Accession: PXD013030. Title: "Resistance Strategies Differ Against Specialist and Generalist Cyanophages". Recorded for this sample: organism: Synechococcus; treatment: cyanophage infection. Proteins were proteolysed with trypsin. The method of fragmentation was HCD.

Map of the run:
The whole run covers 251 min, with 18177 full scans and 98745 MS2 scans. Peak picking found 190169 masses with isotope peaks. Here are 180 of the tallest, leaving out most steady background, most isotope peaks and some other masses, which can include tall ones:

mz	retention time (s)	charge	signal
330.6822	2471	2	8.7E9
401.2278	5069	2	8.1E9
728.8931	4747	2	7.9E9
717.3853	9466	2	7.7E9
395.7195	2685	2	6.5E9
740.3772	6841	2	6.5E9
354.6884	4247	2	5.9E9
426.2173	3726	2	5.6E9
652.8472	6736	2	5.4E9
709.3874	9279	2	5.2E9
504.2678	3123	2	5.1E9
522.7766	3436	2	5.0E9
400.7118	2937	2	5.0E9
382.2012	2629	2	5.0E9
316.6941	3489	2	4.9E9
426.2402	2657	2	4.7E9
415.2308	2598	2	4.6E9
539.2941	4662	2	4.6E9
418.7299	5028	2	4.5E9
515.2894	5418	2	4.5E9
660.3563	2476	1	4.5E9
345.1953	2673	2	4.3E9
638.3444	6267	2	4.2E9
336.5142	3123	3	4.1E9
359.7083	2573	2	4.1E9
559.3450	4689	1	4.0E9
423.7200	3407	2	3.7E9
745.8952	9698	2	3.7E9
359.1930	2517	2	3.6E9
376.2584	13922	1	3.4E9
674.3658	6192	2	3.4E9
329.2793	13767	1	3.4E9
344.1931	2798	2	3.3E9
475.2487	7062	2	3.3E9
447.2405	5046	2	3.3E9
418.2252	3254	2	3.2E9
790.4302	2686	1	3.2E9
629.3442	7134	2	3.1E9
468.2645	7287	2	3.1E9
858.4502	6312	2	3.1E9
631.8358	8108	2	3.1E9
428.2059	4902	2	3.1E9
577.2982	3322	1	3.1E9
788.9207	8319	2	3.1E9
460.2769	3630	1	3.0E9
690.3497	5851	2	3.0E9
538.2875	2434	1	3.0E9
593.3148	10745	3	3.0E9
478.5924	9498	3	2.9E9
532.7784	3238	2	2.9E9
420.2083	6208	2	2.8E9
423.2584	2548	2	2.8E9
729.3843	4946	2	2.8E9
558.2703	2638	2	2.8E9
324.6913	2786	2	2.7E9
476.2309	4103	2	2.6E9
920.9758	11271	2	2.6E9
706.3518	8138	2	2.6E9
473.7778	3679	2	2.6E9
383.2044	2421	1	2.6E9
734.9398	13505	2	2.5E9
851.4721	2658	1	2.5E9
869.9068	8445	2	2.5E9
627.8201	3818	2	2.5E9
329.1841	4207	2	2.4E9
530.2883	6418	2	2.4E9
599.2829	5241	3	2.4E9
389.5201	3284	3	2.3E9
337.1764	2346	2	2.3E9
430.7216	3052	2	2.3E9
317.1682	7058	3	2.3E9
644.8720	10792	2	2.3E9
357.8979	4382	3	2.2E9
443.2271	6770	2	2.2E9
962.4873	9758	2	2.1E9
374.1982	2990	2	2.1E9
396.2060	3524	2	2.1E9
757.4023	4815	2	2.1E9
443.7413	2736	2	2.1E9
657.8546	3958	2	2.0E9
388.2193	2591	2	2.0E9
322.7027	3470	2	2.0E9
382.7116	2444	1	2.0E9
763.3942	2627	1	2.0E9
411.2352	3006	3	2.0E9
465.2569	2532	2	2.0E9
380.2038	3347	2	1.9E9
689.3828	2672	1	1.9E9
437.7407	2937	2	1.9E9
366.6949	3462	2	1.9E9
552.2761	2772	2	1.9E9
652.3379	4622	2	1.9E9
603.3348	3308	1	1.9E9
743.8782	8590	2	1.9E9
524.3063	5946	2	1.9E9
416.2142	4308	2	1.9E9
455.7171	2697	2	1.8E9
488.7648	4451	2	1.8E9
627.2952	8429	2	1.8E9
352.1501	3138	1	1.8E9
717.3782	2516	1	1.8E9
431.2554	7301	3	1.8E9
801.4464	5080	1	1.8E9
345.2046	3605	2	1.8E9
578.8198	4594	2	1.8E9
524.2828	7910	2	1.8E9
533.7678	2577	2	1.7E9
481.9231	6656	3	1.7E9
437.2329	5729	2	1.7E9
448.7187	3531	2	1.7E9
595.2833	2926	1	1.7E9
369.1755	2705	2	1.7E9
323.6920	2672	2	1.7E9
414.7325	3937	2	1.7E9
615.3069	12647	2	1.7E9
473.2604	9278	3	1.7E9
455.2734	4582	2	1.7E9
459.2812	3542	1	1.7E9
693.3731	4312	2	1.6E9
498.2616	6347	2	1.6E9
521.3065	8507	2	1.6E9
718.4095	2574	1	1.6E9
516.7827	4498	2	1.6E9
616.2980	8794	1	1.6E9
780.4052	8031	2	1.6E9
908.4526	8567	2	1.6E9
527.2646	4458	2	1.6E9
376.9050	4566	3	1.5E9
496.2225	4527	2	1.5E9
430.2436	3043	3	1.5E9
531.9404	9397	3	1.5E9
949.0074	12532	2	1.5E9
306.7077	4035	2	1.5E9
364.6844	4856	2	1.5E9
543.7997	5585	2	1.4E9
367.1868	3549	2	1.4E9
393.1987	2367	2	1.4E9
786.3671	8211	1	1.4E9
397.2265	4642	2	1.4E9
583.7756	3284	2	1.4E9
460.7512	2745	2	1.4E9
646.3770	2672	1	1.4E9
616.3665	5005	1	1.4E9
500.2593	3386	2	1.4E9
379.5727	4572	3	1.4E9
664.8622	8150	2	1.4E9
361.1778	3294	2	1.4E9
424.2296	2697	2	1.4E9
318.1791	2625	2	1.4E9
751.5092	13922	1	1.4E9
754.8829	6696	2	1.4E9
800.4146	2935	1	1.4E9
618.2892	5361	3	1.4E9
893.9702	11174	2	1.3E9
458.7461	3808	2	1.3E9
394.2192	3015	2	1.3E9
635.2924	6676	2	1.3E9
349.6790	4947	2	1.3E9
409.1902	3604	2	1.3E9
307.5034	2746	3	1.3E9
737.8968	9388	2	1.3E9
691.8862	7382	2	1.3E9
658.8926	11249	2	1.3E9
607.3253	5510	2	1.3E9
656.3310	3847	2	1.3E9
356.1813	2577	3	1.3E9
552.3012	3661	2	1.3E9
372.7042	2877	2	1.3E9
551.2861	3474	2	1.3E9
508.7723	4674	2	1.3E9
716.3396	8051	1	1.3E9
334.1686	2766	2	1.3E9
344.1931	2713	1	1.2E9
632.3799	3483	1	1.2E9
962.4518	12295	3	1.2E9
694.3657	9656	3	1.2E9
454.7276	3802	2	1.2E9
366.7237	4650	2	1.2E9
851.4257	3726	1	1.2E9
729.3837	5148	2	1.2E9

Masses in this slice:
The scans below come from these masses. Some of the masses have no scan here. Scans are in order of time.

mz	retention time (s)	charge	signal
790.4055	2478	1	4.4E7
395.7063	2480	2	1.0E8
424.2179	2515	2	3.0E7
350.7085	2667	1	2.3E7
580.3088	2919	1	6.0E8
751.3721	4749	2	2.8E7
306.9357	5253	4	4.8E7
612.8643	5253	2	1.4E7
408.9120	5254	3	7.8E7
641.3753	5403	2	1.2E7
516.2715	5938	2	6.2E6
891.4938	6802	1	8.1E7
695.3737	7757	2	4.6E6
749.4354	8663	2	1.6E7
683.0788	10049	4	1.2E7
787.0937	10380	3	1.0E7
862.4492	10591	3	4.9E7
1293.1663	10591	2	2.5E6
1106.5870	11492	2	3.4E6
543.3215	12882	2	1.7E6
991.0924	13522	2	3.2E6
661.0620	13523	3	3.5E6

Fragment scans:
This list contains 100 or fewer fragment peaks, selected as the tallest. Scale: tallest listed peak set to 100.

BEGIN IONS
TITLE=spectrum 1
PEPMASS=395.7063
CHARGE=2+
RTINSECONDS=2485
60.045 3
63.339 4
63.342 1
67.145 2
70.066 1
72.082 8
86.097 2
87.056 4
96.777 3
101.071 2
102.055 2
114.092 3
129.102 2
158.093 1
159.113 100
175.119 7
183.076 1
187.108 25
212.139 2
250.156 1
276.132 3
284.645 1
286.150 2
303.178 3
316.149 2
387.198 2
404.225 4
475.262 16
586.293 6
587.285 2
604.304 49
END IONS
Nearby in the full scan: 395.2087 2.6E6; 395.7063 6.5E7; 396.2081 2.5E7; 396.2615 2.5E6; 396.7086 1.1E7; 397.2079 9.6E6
Assigned peaks:
ion	m/z
y1	175.12
y2	303.18
y3	404.23
y4	475.26
y5	604.30
b2	187.11
b3	316.15
y1-NH3	158.09
y2-NH3	286.15
y5-H2O	586.29
a1	60.05
a2	159.11
imm(V)	72.08
imm(Q)	101.07
imm(E)	102.06
Candidate peptides:
1. SVEATQR | 0.99

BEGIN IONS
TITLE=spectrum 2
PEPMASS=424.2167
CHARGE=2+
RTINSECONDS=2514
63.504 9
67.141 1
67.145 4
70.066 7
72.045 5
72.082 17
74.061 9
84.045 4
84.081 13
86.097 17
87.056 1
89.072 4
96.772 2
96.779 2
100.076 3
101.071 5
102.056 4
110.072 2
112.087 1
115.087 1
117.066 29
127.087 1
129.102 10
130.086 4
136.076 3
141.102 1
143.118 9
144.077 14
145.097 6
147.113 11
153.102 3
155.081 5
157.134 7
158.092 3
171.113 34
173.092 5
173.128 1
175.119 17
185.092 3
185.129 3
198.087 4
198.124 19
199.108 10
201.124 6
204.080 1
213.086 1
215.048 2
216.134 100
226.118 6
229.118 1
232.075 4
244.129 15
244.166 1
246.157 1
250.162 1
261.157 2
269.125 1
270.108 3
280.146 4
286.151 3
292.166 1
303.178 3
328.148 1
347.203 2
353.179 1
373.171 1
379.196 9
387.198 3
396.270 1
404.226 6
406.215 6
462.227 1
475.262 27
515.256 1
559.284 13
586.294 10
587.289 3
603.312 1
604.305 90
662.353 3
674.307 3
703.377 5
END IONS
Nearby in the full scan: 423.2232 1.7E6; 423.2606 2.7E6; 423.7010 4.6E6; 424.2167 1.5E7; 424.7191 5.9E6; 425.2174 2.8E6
Against scan 1, the neutral mass is about 57.02 Da heavier. The peaks in common include that scan's y1, y2, y3, y4 and y5. Shifted by that mass: that scan's b2 to 244.13, b3 to 373.17.
Assigned peaks:
ion	m/z
y1	175.12
y2	303.18
y3	404.23
y4	475.26
y5	604.31
y6	703.38
b2	244.13
b3	373.17
y1-NH3	158.09
y2-NH3	286.15
y3-NH3	387.20
y5-H2O	586.29
b2-H2O	226.12
a1	117.07
a2	216.13
int. AT-CO	145.10
int. AT-H2O	155.08
int. AT	173.09
int. VE-CO	201.12
int. VE	229.12
imm(V)	72.08
imm(T)	74.06
imm(E-H2O)	84.05
imm(Q)	101.07
imm(E)	102.06
imm(R-NH3)	112.09
Candidate peptides:
1. [+57.0215]-SVEATQR | 0.80

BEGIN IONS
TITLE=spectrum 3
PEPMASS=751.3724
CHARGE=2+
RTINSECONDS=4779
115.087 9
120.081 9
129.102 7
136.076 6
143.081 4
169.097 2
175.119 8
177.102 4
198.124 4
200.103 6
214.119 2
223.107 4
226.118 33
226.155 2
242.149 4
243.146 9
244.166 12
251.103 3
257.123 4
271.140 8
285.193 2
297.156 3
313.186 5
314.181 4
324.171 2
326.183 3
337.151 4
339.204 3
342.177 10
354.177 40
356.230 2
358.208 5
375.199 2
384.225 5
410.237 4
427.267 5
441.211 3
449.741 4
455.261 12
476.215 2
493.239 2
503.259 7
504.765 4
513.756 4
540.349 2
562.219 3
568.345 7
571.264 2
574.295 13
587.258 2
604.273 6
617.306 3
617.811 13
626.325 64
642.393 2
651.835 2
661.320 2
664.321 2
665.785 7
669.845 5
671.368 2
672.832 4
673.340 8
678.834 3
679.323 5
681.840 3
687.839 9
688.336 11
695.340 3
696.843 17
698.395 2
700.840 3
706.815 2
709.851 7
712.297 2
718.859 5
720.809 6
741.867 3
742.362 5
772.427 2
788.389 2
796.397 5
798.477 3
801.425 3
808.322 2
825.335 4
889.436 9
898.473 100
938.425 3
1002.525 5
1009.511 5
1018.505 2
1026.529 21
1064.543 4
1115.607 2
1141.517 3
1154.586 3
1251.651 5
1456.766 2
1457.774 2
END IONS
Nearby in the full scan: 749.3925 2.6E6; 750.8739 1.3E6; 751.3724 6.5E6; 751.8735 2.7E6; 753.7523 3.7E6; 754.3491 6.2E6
Assigned peaks:
ion	m/z
y1	175.12
y3	375.20
y5	503.26
y6	574.30
y8	801.43
y9	898.47
y9^2+	449.74
y10	1026.53
y11	1154.59
y12	1251.65
y12^2+	626.33
y13^2+	669.85
b2	251.10
b4	476.22
b5	604.27
y10-NH3	1009.51
y10-H2O^2+	504.77
y12-NH3^2+	617.81
y13-NH3^2+	661.32
a2	223.11
precursor-H2O^2+	742.36
int. AA-CO	115.09
int. AA	143.08
int. PQ-CO	198.12
int. AGA	200.10
int. PQ	226.12
int. QQ	257.12
int. AGAA	271.14
int. PQQ	354.18
int. SPQQ	441.21
imm(Y)	136.08
Candidate peptides:
1. YSPQQPQVAGAAER | 0.99

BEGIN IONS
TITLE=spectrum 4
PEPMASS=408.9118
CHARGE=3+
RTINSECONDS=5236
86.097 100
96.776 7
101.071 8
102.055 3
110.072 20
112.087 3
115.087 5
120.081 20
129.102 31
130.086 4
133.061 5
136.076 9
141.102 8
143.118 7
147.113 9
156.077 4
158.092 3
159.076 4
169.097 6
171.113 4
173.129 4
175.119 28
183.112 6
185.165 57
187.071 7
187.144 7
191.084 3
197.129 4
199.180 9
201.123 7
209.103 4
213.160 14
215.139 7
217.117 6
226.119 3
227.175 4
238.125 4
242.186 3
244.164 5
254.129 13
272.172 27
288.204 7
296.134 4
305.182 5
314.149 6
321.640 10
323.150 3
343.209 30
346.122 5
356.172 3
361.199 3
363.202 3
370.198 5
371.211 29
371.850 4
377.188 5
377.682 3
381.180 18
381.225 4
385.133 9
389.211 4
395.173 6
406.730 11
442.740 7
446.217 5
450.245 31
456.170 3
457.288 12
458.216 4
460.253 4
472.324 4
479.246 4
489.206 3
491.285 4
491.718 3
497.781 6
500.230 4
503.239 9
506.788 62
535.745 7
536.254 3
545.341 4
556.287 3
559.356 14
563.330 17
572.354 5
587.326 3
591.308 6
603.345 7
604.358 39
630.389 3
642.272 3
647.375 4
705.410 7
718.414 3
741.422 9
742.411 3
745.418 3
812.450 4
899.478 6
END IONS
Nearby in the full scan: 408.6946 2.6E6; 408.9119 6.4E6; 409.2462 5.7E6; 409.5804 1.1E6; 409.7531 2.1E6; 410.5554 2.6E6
Assigned peaks:
ion	m/z
y1	147.11
y2	244.16
y4	457.29
y5	604.36
y6	741.42
y6^2+	371.21
y7	812.45
y7^2+	406.73
y8	899.48
y8^2+	450.25
y9^2+	506.79
y10^2+	563.33
b2	213.16
b9^2+	491.29
y1-H2O	129.10
y1-NH3	130.09
y5-NH3	587.33
y9-H2O^2+	497.78
a2	185.17
int. SA	159.08
int. LS-CO	173.13
int. LS-H2O	183.11
int. IL-CO	199.18
int. LS	201.12
int. AH	209.10
int. IL	227.18
int. SAH	296.13
int. AHF	356.17
int. FGR	361.20
imm(L/I)	86.10
imm(H)	110.07
imm(R-NH3)	112.09
imm(F)	120.08
Candidate peptides:
1. VILSAHFGRPK | 0.99

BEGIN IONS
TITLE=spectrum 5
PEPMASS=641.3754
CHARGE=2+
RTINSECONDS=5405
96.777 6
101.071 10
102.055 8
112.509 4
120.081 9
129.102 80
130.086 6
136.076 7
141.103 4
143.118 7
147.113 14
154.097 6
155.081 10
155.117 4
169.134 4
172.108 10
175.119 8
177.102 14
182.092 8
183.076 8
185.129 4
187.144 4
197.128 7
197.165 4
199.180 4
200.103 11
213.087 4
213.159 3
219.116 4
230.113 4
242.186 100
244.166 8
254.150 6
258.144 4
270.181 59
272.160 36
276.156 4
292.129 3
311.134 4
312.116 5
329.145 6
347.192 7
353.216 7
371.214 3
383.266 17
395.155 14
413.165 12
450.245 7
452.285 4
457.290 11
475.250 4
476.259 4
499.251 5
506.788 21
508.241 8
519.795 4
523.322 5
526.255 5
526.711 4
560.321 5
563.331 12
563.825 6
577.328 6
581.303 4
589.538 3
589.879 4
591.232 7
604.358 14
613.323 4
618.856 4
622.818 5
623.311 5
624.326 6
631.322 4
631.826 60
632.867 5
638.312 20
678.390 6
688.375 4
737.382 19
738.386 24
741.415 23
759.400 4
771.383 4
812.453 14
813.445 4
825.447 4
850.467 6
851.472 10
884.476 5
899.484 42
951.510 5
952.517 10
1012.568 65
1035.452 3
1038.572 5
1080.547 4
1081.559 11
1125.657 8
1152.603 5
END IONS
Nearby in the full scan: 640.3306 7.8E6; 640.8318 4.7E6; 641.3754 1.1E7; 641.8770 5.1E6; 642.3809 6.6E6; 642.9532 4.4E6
Compared with scan 4, the neutral mass is about 57.02 Da heavier. Shared peaks include scan 4's y5, y6, y6^2+, y7, y8, y8^2+, y9^2+ and y10^2+. Shifted by that mass, divided by the ion's charge: scan 4's b2 to 270.18, b9^2+ to 519.80.
Assigned peaks:
ion	m/z
y1	147.11
y2	244.17
y4	457.29
y5	604.36
y6	741.42
y6^2+	371.21
y7	812.45
y8	899.48
y8^2+	450.25
y9	1012.57
y9^2+	506.79
y10	1125.66
y10^2+	563.33
b2	270.18
b3	383.27
b6	678.39
b9	1038.57
b9^2+	519.80
y1-NH3	130.09
b4-H2O	452.29
b5-H2O	523.32
a1	129.10
a2	242.19
precursor-NH3^2+	632.87
int. LSA-H2O	254.15
int. LSA	272.16
imm(F)	120.08
Candidate peptides:
1. [+57.0215]-VILSAHFGRPK | 0.80

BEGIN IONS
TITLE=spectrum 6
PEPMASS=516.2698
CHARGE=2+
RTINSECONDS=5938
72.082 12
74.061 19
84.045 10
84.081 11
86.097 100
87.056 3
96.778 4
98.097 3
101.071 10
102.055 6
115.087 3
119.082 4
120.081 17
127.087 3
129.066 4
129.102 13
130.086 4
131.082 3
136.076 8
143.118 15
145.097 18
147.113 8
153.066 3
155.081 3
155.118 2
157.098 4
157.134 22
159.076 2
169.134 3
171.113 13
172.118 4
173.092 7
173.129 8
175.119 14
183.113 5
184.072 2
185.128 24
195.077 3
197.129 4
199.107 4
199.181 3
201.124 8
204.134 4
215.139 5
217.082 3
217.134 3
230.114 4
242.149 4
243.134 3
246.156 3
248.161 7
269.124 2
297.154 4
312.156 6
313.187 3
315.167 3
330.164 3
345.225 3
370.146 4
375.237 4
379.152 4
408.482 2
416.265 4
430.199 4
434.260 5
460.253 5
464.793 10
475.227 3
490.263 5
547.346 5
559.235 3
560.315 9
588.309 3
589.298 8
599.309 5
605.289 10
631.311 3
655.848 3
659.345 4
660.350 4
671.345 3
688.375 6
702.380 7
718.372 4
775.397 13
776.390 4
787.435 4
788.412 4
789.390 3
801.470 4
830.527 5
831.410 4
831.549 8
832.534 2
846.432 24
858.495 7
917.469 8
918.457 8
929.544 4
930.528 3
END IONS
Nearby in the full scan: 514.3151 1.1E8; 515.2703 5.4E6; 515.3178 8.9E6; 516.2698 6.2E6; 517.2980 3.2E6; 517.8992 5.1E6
Assigned peaks:
ion	m/z
y1	175.12
y2	246.16
y3	345.23
y4	460.25
y5	589.30
y6	702.38
y7	831.41
y8	918.46
b2	201.12
b3	330.16
b2-H2O	183.11
b3-H2O	312.16
a2	173.13
imm(V)	72.08
imm(E-H2O)	84.05
imm(L/I)	86.10
imm(E)	102.06
Candidate peptides:
1. LSELEDVAR | 0.99

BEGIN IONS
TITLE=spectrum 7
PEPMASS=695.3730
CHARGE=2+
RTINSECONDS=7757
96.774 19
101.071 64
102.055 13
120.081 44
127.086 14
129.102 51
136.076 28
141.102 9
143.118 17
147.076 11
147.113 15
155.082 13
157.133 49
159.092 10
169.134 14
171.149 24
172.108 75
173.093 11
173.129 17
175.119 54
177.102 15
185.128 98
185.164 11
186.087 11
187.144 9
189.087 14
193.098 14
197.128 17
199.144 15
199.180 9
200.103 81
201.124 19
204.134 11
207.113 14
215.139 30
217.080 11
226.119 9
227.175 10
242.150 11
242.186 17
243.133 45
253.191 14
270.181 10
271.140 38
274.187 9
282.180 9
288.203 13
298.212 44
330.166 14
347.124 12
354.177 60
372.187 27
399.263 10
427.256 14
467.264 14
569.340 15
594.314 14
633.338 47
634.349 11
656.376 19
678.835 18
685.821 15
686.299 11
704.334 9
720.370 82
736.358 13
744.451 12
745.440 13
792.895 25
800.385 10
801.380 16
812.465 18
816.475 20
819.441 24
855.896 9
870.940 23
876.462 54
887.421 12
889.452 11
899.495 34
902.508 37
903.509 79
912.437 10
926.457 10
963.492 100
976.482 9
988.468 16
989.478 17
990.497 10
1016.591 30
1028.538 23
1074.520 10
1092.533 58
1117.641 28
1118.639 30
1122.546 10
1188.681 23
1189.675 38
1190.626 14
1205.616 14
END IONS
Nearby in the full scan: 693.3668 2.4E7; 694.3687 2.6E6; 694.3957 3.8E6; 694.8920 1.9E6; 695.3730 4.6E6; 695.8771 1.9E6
Assigned peaks:
ion	m/z
y1	175.12
y2	288.20
y5	633.34
y6	720.37
y7	819.44
y8	876.46
y9	963.49
y10	1092.53
y11	1205.62
b2	185.13
b3	298.21
b4	427.26
y5-CH4SO	569.34
y6-CH4SO	656.38
y8-CH4SO	812.47
y9-CH4SO	899.50
y10-CH4SO	1028.54
y10-H2O	1074.52
a2	157.13
a4	399.26
int. LES	330.17
imm(E)	102.06
Candidate peptides:
1. ALLESGVSPM[+15.9949]TLR | 0.99

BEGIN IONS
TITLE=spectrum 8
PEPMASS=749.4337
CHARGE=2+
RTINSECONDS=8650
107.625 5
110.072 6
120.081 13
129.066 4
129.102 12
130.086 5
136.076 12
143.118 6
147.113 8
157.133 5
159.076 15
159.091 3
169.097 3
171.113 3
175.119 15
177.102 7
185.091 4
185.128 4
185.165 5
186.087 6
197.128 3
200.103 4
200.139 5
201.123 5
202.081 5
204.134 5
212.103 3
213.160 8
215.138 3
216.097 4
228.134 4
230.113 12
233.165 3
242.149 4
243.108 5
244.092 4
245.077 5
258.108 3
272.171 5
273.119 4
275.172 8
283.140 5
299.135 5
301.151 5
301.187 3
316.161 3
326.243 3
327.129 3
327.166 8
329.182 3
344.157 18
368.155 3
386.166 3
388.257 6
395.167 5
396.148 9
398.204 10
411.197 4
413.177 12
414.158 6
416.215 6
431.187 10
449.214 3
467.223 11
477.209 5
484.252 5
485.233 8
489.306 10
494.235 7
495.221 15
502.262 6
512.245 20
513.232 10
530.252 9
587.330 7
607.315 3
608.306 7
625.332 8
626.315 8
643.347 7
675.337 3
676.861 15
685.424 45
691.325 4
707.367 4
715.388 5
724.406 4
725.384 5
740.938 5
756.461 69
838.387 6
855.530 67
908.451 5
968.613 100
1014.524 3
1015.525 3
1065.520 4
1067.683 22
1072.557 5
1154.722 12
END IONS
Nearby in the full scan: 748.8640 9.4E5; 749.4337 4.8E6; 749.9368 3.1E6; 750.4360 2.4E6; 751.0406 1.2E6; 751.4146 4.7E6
Assigned peaks:
ion	m/z
y1	147.11
y3	275.17
y4	388.26
y5	489.31
y7	685.42
y8	756.46
y9	855.53
y10	968.61
y11	1067.68
y12	1154.72
b2	159.08
b3	230.11
b4	344.16
b5	431.19
b6	530.25
b7	643.35
y1-H2O	129.10
y1-NH3	130.09
y2-H2O	200.14
y2-NH3	201.12
b3-H2O	212.10
b4-NH3	327.13
b5-H2O	413.18
b5-NH3	414.16
b6-H2O	512.25
b6-NH3	513.23
b7-H2O	625.33
b7-NH3	626.32
b8-H2O	724.41
b8-NH3	725.38
a4	316.16
a6	502.26
int. GA	129.07
int. VA-CO	143.12
int. AP	169.10
int. VA	171.11
int. VL-CO	185.17
int. AN	186.09
int. PV	197.13
int. NS	202.08
int. VL	213.16
int. TL	215.14
int. LGA	242.15
int. GAN	243.11
int. ANS	273.12
int. NSV-H2O	283.14
int. NSV	301.15
Candidate peptides:
1. TGANSVLVAPVTLGAK | 0.99

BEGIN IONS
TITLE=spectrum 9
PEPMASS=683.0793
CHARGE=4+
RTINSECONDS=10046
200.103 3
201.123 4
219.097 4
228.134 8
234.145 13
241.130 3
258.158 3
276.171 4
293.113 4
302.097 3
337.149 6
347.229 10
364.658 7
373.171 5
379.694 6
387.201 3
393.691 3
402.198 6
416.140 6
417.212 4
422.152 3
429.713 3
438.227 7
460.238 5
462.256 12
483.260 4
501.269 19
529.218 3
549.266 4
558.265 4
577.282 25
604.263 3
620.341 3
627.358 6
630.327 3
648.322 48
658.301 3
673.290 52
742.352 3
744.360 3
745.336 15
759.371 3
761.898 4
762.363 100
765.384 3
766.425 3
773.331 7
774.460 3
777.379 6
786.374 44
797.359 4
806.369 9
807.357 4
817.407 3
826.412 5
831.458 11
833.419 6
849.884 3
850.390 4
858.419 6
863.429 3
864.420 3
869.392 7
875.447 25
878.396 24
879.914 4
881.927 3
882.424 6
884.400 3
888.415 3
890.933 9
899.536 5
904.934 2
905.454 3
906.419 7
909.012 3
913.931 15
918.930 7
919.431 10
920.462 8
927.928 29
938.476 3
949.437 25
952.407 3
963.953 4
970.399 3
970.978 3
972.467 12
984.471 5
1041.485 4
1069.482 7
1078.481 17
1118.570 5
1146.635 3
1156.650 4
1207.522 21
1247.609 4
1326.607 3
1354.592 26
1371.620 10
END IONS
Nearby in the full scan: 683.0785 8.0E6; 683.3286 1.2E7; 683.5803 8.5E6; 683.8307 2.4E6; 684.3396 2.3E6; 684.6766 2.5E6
Assigned peaks:
ion	m/z
y2	234.15
y3	347.23
y4	462.26
y5	577.28
y6	648.32
y7	762.36
y8	875.45
y8^2+	438.23
y11	1118.57
y12	1247.61
y14^2+	761.90
y15^2+	826.41
y16^2+	890.93
y17^2+	972.47
b2	258.16
b3	387.20
b5	558.27
b6	673.29
b6^2+	337.15
b7	786.37
b7^2+	393.69
b8	949.44
b9	1078.48
b10	1207.52
b10^2+	604.26
b11	1354.59
b13^2+	806.37
b14^2+	849.88
b15^2+	878.40
b16^2+	927.93
b17^2+	984.47
b18^2+	1041.49
y7-NH3	745.34
y7-NH3^2+	373.17
y8-NH3	858.42
y8-NH3^2+	429.71
y15-H2O^2+	817.41
y16-H2O^2+	881.93
y16-NH3^2+	882.42
y17-NH3^2+	963.95
b2-NH3	241.13
b13-H2O^2+	797.36
b15-H2O^2+	869.39
b16-H2O^2+	918.93
int. LS	201.12
int. IN	228.13
int. FK	276.17
int. YE	293.11
int. ADD	302.10
int. KESG	402.20
int. EGND	416.14
b14^2+ isotope	850.39
b16-H2O^2+ isotope	919.43
Candidate peptides:
1. TREGNDLYEEFKESGVINADDLSK | 0.99

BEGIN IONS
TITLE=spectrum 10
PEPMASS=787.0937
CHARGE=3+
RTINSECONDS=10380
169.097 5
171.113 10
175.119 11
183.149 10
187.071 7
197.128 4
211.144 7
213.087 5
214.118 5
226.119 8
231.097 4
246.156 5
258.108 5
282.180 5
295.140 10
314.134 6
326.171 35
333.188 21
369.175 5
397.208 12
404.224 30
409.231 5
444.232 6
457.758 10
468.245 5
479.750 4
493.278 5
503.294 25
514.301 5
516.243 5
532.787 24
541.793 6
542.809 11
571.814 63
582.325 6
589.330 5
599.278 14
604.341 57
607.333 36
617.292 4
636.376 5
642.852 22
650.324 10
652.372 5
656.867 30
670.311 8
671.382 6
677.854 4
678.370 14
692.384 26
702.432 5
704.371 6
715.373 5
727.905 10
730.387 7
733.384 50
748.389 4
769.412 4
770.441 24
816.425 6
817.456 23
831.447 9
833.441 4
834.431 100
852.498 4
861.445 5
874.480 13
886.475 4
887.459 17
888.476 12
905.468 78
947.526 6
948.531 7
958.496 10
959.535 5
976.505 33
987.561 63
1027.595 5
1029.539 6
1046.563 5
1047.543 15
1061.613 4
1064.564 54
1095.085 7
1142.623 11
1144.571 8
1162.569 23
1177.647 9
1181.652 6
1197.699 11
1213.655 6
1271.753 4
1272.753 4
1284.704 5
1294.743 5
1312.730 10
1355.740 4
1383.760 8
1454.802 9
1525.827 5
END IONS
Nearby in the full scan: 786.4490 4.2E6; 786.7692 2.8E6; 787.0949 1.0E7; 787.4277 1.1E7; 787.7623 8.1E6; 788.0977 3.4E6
Assigned peaks:
ion	m/z
y1	175.12
y2	246.16
y3	333.19
y4	404.22
y5	503.29
y6	604.34
y7	733.38
y8	834.43
y9	905.47
y10	976.51
y11	1047.54
y12	1162.57
y21^2+	1046.56
y22^2+	1095.09
y22^3+	730.39
b2	171.11
b7	702.43
b9	874.48
b10	987.56
b11^2+	542.81
b12	1197.70
b13	1312.73
b13^2+	656.87
b14	1383.76
b14^2+	692.38
b15	1454.80
b15^2+	727.91
b16	1525.83
y7-H2O	715.37
y8-H2O	816.43
y9-H2O	887.46
y9-H2O^2+	444.23
y10-H2O	958.50
y10-H2O^2+	479.75
y11-H2O	1029.54
y14-H2O^2+	677.85
int. AP	169.10
int. LP-CO	183.15
int. DA	187.07
int. LP	211.14
int. TE-H2O	213.09
int. AAA	214.12
int. TE	231.10
int. DAA	258.11
int. PAL	282.18
int. DLP	326.17
int. PIDA	397.21
int. PIDAA	468.25
Candidate peptides:
1. VAPALLHGDLPIDAAATETVASAR | 0.98

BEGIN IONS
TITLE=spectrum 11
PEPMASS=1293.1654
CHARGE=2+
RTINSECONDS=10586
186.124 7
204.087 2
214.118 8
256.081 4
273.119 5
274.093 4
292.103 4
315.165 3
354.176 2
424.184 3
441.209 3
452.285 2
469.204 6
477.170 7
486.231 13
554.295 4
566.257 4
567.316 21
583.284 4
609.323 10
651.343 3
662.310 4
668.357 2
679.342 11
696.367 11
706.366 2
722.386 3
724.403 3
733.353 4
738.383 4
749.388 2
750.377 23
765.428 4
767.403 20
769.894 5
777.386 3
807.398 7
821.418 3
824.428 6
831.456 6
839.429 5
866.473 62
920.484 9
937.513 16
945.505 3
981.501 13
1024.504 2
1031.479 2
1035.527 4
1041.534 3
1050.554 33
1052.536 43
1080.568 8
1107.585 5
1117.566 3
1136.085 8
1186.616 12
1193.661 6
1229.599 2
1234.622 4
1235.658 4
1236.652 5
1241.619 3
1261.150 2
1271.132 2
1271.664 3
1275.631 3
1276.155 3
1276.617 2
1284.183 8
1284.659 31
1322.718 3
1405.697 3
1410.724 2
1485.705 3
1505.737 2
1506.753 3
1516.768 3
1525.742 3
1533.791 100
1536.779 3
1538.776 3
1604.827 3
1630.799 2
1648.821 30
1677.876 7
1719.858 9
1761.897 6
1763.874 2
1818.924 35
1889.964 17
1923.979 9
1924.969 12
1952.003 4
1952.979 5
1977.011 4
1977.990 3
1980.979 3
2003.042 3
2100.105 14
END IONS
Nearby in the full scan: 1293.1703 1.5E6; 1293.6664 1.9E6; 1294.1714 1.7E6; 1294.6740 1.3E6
Assigned peaks:
ion	m/z
y5	609.32
y6	765.43
y7	866.47
y8	981.50
y9	1080.57
y10	1193.66
y13	1533.79
y14	1648.82
y15	1761.90
y16	1818.92
y17	1889.96
y18	2003.04
y19	2100.11
y19^2+	1050.55
y20^2+	1107.59
y21^2+	1136.09
y22^2+	1186.62
b2	214.12
b3	315.17
b5	486.23
b6	583.28
b7	696.37
b8	767.40
b9	824.43
b10	937.51
b11	1052.54
b16	1604.83
b17	1719.86
b19	1977.01
y13-NH3	1516.77
y14-H2O	1630.80
b4-H2O	354.18
b5-NH3	469.20
b6-NH3	566.26
b7-NH3	679.34
b8-H2O	749.39
b8-NH3	750.38
b9-NH3	807.40
b10-NH3	920.48
a2	186.12
precursor-NH3^2+	1284.66
int. TGN	273.12
int. PLAGI	452.29
int. PLAGID	567.32
Candidate peptides:
1. NVTGNPLAGIDPNEIVDTRPYTTK | 0.99

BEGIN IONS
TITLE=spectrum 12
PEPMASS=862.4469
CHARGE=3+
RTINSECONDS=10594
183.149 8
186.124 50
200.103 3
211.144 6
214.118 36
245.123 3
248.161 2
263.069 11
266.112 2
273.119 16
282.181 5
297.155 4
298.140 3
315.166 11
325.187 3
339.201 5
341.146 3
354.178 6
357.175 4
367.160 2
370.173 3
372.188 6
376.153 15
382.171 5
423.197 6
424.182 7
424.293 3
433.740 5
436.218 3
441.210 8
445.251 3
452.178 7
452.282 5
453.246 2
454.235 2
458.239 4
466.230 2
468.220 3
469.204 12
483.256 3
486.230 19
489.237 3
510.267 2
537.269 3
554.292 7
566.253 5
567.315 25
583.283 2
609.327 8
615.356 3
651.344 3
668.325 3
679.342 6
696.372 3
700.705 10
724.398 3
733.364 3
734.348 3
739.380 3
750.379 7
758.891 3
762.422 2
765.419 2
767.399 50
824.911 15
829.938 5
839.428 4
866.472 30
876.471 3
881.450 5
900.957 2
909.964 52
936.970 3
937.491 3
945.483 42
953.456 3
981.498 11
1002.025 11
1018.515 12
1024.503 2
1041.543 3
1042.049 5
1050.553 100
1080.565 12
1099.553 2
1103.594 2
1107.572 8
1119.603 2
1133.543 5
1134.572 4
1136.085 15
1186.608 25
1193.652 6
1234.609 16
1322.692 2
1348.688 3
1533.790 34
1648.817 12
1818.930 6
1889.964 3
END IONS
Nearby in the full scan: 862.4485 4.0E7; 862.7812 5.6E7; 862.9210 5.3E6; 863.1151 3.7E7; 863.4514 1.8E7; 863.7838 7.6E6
Same neutral mass as scan 11, at another charge and at about the same time. Recurring here: that scan's y13, y14, y16, y17, y19^2+, y20^2+, y21^2+ and y22^2+.
Assigned peaks:
ion	m/z
y2	248.16
y5	609.33
y6	765.42
y7	866.47
y7^2+	433.74
y8	981.50
y9	1080.57
y10	1193.65
y11	1322.69
y13	1533.79
y14	1648.82
y14^2+	824.91
y15^2+	881.45
y16	1818.93
y16^2+	909.96
y17	1889.96
y17^2+	945.48
y18^2+	1002.03
y19^2+	1050.55
y20^2+	1107.57
y21^2+	1136.09
y22^2+	1186.61
b2	214.12
b3	315.17
b4	372.19
b5	486.23
b6	583.28
b7	696.37
b8	767.40
y13-NH3^2+	758.89
y16-H2O^2+	900.96
y17-NH3^2+	936.97
y19-H2O^2+	1041.54
b3-H2O	297.16
b3-NH3	298.14
b4-H2O	354.18
b5-H2O	468.22
b5-NH3	469.20
b6-NH3	566.25
b7-NH3	679.34
b8-NH3	750.38
a2	186.12
a5	458.24
int. PL-CO	183.15
int. PL	211.14
int. TGN	273.12
int. PLA	282.18
int. NPL	325.19
int. PLAG	339.20
int. PNE	341.15
int. NEI	357.18
int. TGNP	370.17
int. PLAGID	567.32
int. PNEIVD	668.33
y19-H2O^2+ isotope	1042.05
Candidate peptides:
1. NVTGNPLAGIDPNEIVDTRPYTTK | 0.99

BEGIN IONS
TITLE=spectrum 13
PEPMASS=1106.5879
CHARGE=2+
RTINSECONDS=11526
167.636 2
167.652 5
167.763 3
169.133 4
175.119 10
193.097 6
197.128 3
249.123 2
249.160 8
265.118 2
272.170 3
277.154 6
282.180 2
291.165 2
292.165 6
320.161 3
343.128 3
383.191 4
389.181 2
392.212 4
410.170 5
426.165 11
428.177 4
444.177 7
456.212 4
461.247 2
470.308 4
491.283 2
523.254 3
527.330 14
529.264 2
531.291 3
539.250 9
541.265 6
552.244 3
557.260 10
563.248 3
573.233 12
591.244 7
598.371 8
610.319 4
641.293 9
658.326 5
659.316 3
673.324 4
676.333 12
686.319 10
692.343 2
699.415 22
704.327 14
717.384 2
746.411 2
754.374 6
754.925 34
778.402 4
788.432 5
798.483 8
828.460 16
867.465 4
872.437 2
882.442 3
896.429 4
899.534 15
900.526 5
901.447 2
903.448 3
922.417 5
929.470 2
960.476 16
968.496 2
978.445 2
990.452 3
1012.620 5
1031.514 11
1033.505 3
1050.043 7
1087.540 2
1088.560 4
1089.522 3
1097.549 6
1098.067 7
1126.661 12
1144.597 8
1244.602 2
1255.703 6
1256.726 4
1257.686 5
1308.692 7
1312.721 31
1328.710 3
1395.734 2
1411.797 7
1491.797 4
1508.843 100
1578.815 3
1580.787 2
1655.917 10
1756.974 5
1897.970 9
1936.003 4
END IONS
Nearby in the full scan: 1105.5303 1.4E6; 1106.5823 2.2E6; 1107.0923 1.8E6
Assigned peaks: no assignments
Candidate peptides: no peptide assigned

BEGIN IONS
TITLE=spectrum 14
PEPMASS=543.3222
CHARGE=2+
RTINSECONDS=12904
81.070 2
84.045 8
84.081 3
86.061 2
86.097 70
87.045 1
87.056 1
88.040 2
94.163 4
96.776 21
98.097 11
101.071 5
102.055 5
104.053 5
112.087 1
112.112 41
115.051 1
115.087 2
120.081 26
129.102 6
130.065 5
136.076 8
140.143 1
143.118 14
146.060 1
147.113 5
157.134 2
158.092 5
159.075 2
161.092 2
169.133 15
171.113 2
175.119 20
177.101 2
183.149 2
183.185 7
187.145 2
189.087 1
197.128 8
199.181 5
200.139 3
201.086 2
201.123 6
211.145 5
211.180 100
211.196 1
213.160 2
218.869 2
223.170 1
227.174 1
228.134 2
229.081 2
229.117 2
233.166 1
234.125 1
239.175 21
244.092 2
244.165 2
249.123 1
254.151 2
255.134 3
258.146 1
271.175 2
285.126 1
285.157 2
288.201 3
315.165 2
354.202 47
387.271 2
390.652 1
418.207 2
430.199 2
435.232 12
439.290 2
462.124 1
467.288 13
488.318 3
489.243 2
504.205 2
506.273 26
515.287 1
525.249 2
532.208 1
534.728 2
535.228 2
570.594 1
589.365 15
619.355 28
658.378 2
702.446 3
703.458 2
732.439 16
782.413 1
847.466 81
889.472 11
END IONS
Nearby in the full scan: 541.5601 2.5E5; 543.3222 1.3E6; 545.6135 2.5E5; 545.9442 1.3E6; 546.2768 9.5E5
Assigned peaks:
ion	m/z
y1	175.12
y3	435.23
y4	506.27
y5	619.36
y6	732.44
y7	847.47
b2	239.18
b3	354.20
b4	467.29
y1-NH3	158.09
y3-NH3	418.21
y4-NH3	489.24
a1	98.10
a2	211.18
a4	439.29
int. LL-CO	199.18
int. ID-CO	201.12
int. LL	227.17
int. ID	229.12
imm(L/I)	86.10
imm(D)	88.04
imm(R-NH3)	112.09
imm(Y)	136.08
Candidate peptides:
1. [+26.0157]-VIDLLAPYR | 0.90

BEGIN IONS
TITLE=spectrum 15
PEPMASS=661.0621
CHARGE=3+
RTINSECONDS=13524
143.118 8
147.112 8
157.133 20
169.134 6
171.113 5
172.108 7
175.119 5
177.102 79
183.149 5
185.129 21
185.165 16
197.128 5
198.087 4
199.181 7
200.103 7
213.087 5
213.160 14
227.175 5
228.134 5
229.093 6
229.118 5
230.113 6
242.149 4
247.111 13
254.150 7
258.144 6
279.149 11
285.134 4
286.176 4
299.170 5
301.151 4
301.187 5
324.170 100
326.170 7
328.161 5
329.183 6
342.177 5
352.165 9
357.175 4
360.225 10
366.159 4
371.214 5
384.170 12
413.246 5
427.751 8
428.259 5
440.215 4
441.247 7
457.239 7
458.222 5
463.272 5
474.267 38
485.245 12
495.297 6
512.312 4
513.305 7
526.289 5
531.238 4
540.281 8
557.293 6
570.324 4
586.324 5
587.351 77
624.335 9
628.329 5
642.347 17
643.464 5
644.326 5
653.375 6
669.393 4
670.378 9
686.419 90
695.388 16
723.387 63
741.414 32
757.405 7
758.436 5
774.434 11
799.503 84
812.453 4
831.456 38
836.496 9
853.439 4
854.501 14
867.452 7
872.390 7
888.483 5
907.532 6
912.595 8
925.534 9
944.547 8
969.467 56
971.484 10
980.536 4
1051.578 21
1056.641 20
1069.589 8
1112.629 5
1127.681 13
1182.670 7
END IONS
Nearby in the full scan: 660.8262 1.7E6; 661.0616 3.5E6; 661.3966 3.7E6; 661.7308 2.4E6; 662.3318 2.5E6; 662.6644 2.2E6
Assigned peaks:
ion	m/z
y1	147.11
y3	360.23
y4	474.27
y5	587.35
y6	686.42
y7	799.50
y8	912.60
y10	1056.64
y11	1127.68
b2	185.13
b3	286.18
b6	513.31
b7	642.35
b8	741.41
b9	854.50
b10	925.53
b12	1069.59
b13	1182.67
y4-NH3	457.24
y5-NH3	570.32
y6-NH3	669.39
b6-H2O	495.30
b7-H2O	624.34
b10-H2O	907.53
b12-H2O	1051.58
a2	157.13
int. AV-CO	143.12
int. AV	171.11
int. VL-CO	185.17
int. II-CO	199.18
int. VL	213.16
int. II	227.18
int. LN	228.13
int. NN	229.09
int. VE	229.12
int. ATG	230.11
int. SGI	258.14
int. ATGA	301.15
int. NNV	328.16
int. TGAV	329.18
int. LNN	342.18
int. GAVE	357.18
int. VLNN	441.25
Candidate peptides:
1. LATGAVEVLASGIIVLNNVK | 0.99

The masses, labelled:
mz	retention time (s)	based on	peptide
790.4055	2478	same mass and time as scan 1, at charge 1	SVEATQR
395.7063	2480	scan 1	SVEATQR
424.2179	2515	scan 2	[+57.0215]-SVEATQR (uncertain)
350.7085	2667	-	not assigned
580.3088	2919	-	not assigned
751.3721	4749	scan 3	YSPQQPQVAGAAER
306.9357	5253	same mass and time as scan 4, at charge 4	VILSAHFGRPK
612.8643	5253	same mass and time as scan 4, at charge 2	VILSAHFGRPK
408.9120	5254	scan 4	VILSAHFGRPK
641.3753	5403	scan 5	[+57.0215]-VILSAHFGRPK (uncertain)
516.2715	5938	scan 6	LSELEDVAR
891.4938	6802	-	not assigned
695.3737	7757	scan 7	ALLESGVSPM[+15.9949]TLR
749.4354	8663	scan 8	TGANSVLVAPVTLGAK
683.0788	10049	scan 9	TREGNDLYEEFKESGVINADDLSK
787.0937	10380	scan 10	VAPALLHGDLPIDAAATETVASAR
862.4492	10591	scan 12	NVTGNPLAGIDPNEIVDTRPYTTK
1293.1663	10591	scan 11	NVTGNPLAGIDPNEIVDTRPYTTK
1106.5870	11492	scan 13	not assigned
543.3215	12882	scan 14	[+26.0157]-VIDLLAPYR
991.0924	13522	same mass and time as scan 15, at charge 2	LATGAVEVLASGIIVLNNVK
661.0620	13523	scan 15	LATGAVEVLASGIIVLNNVK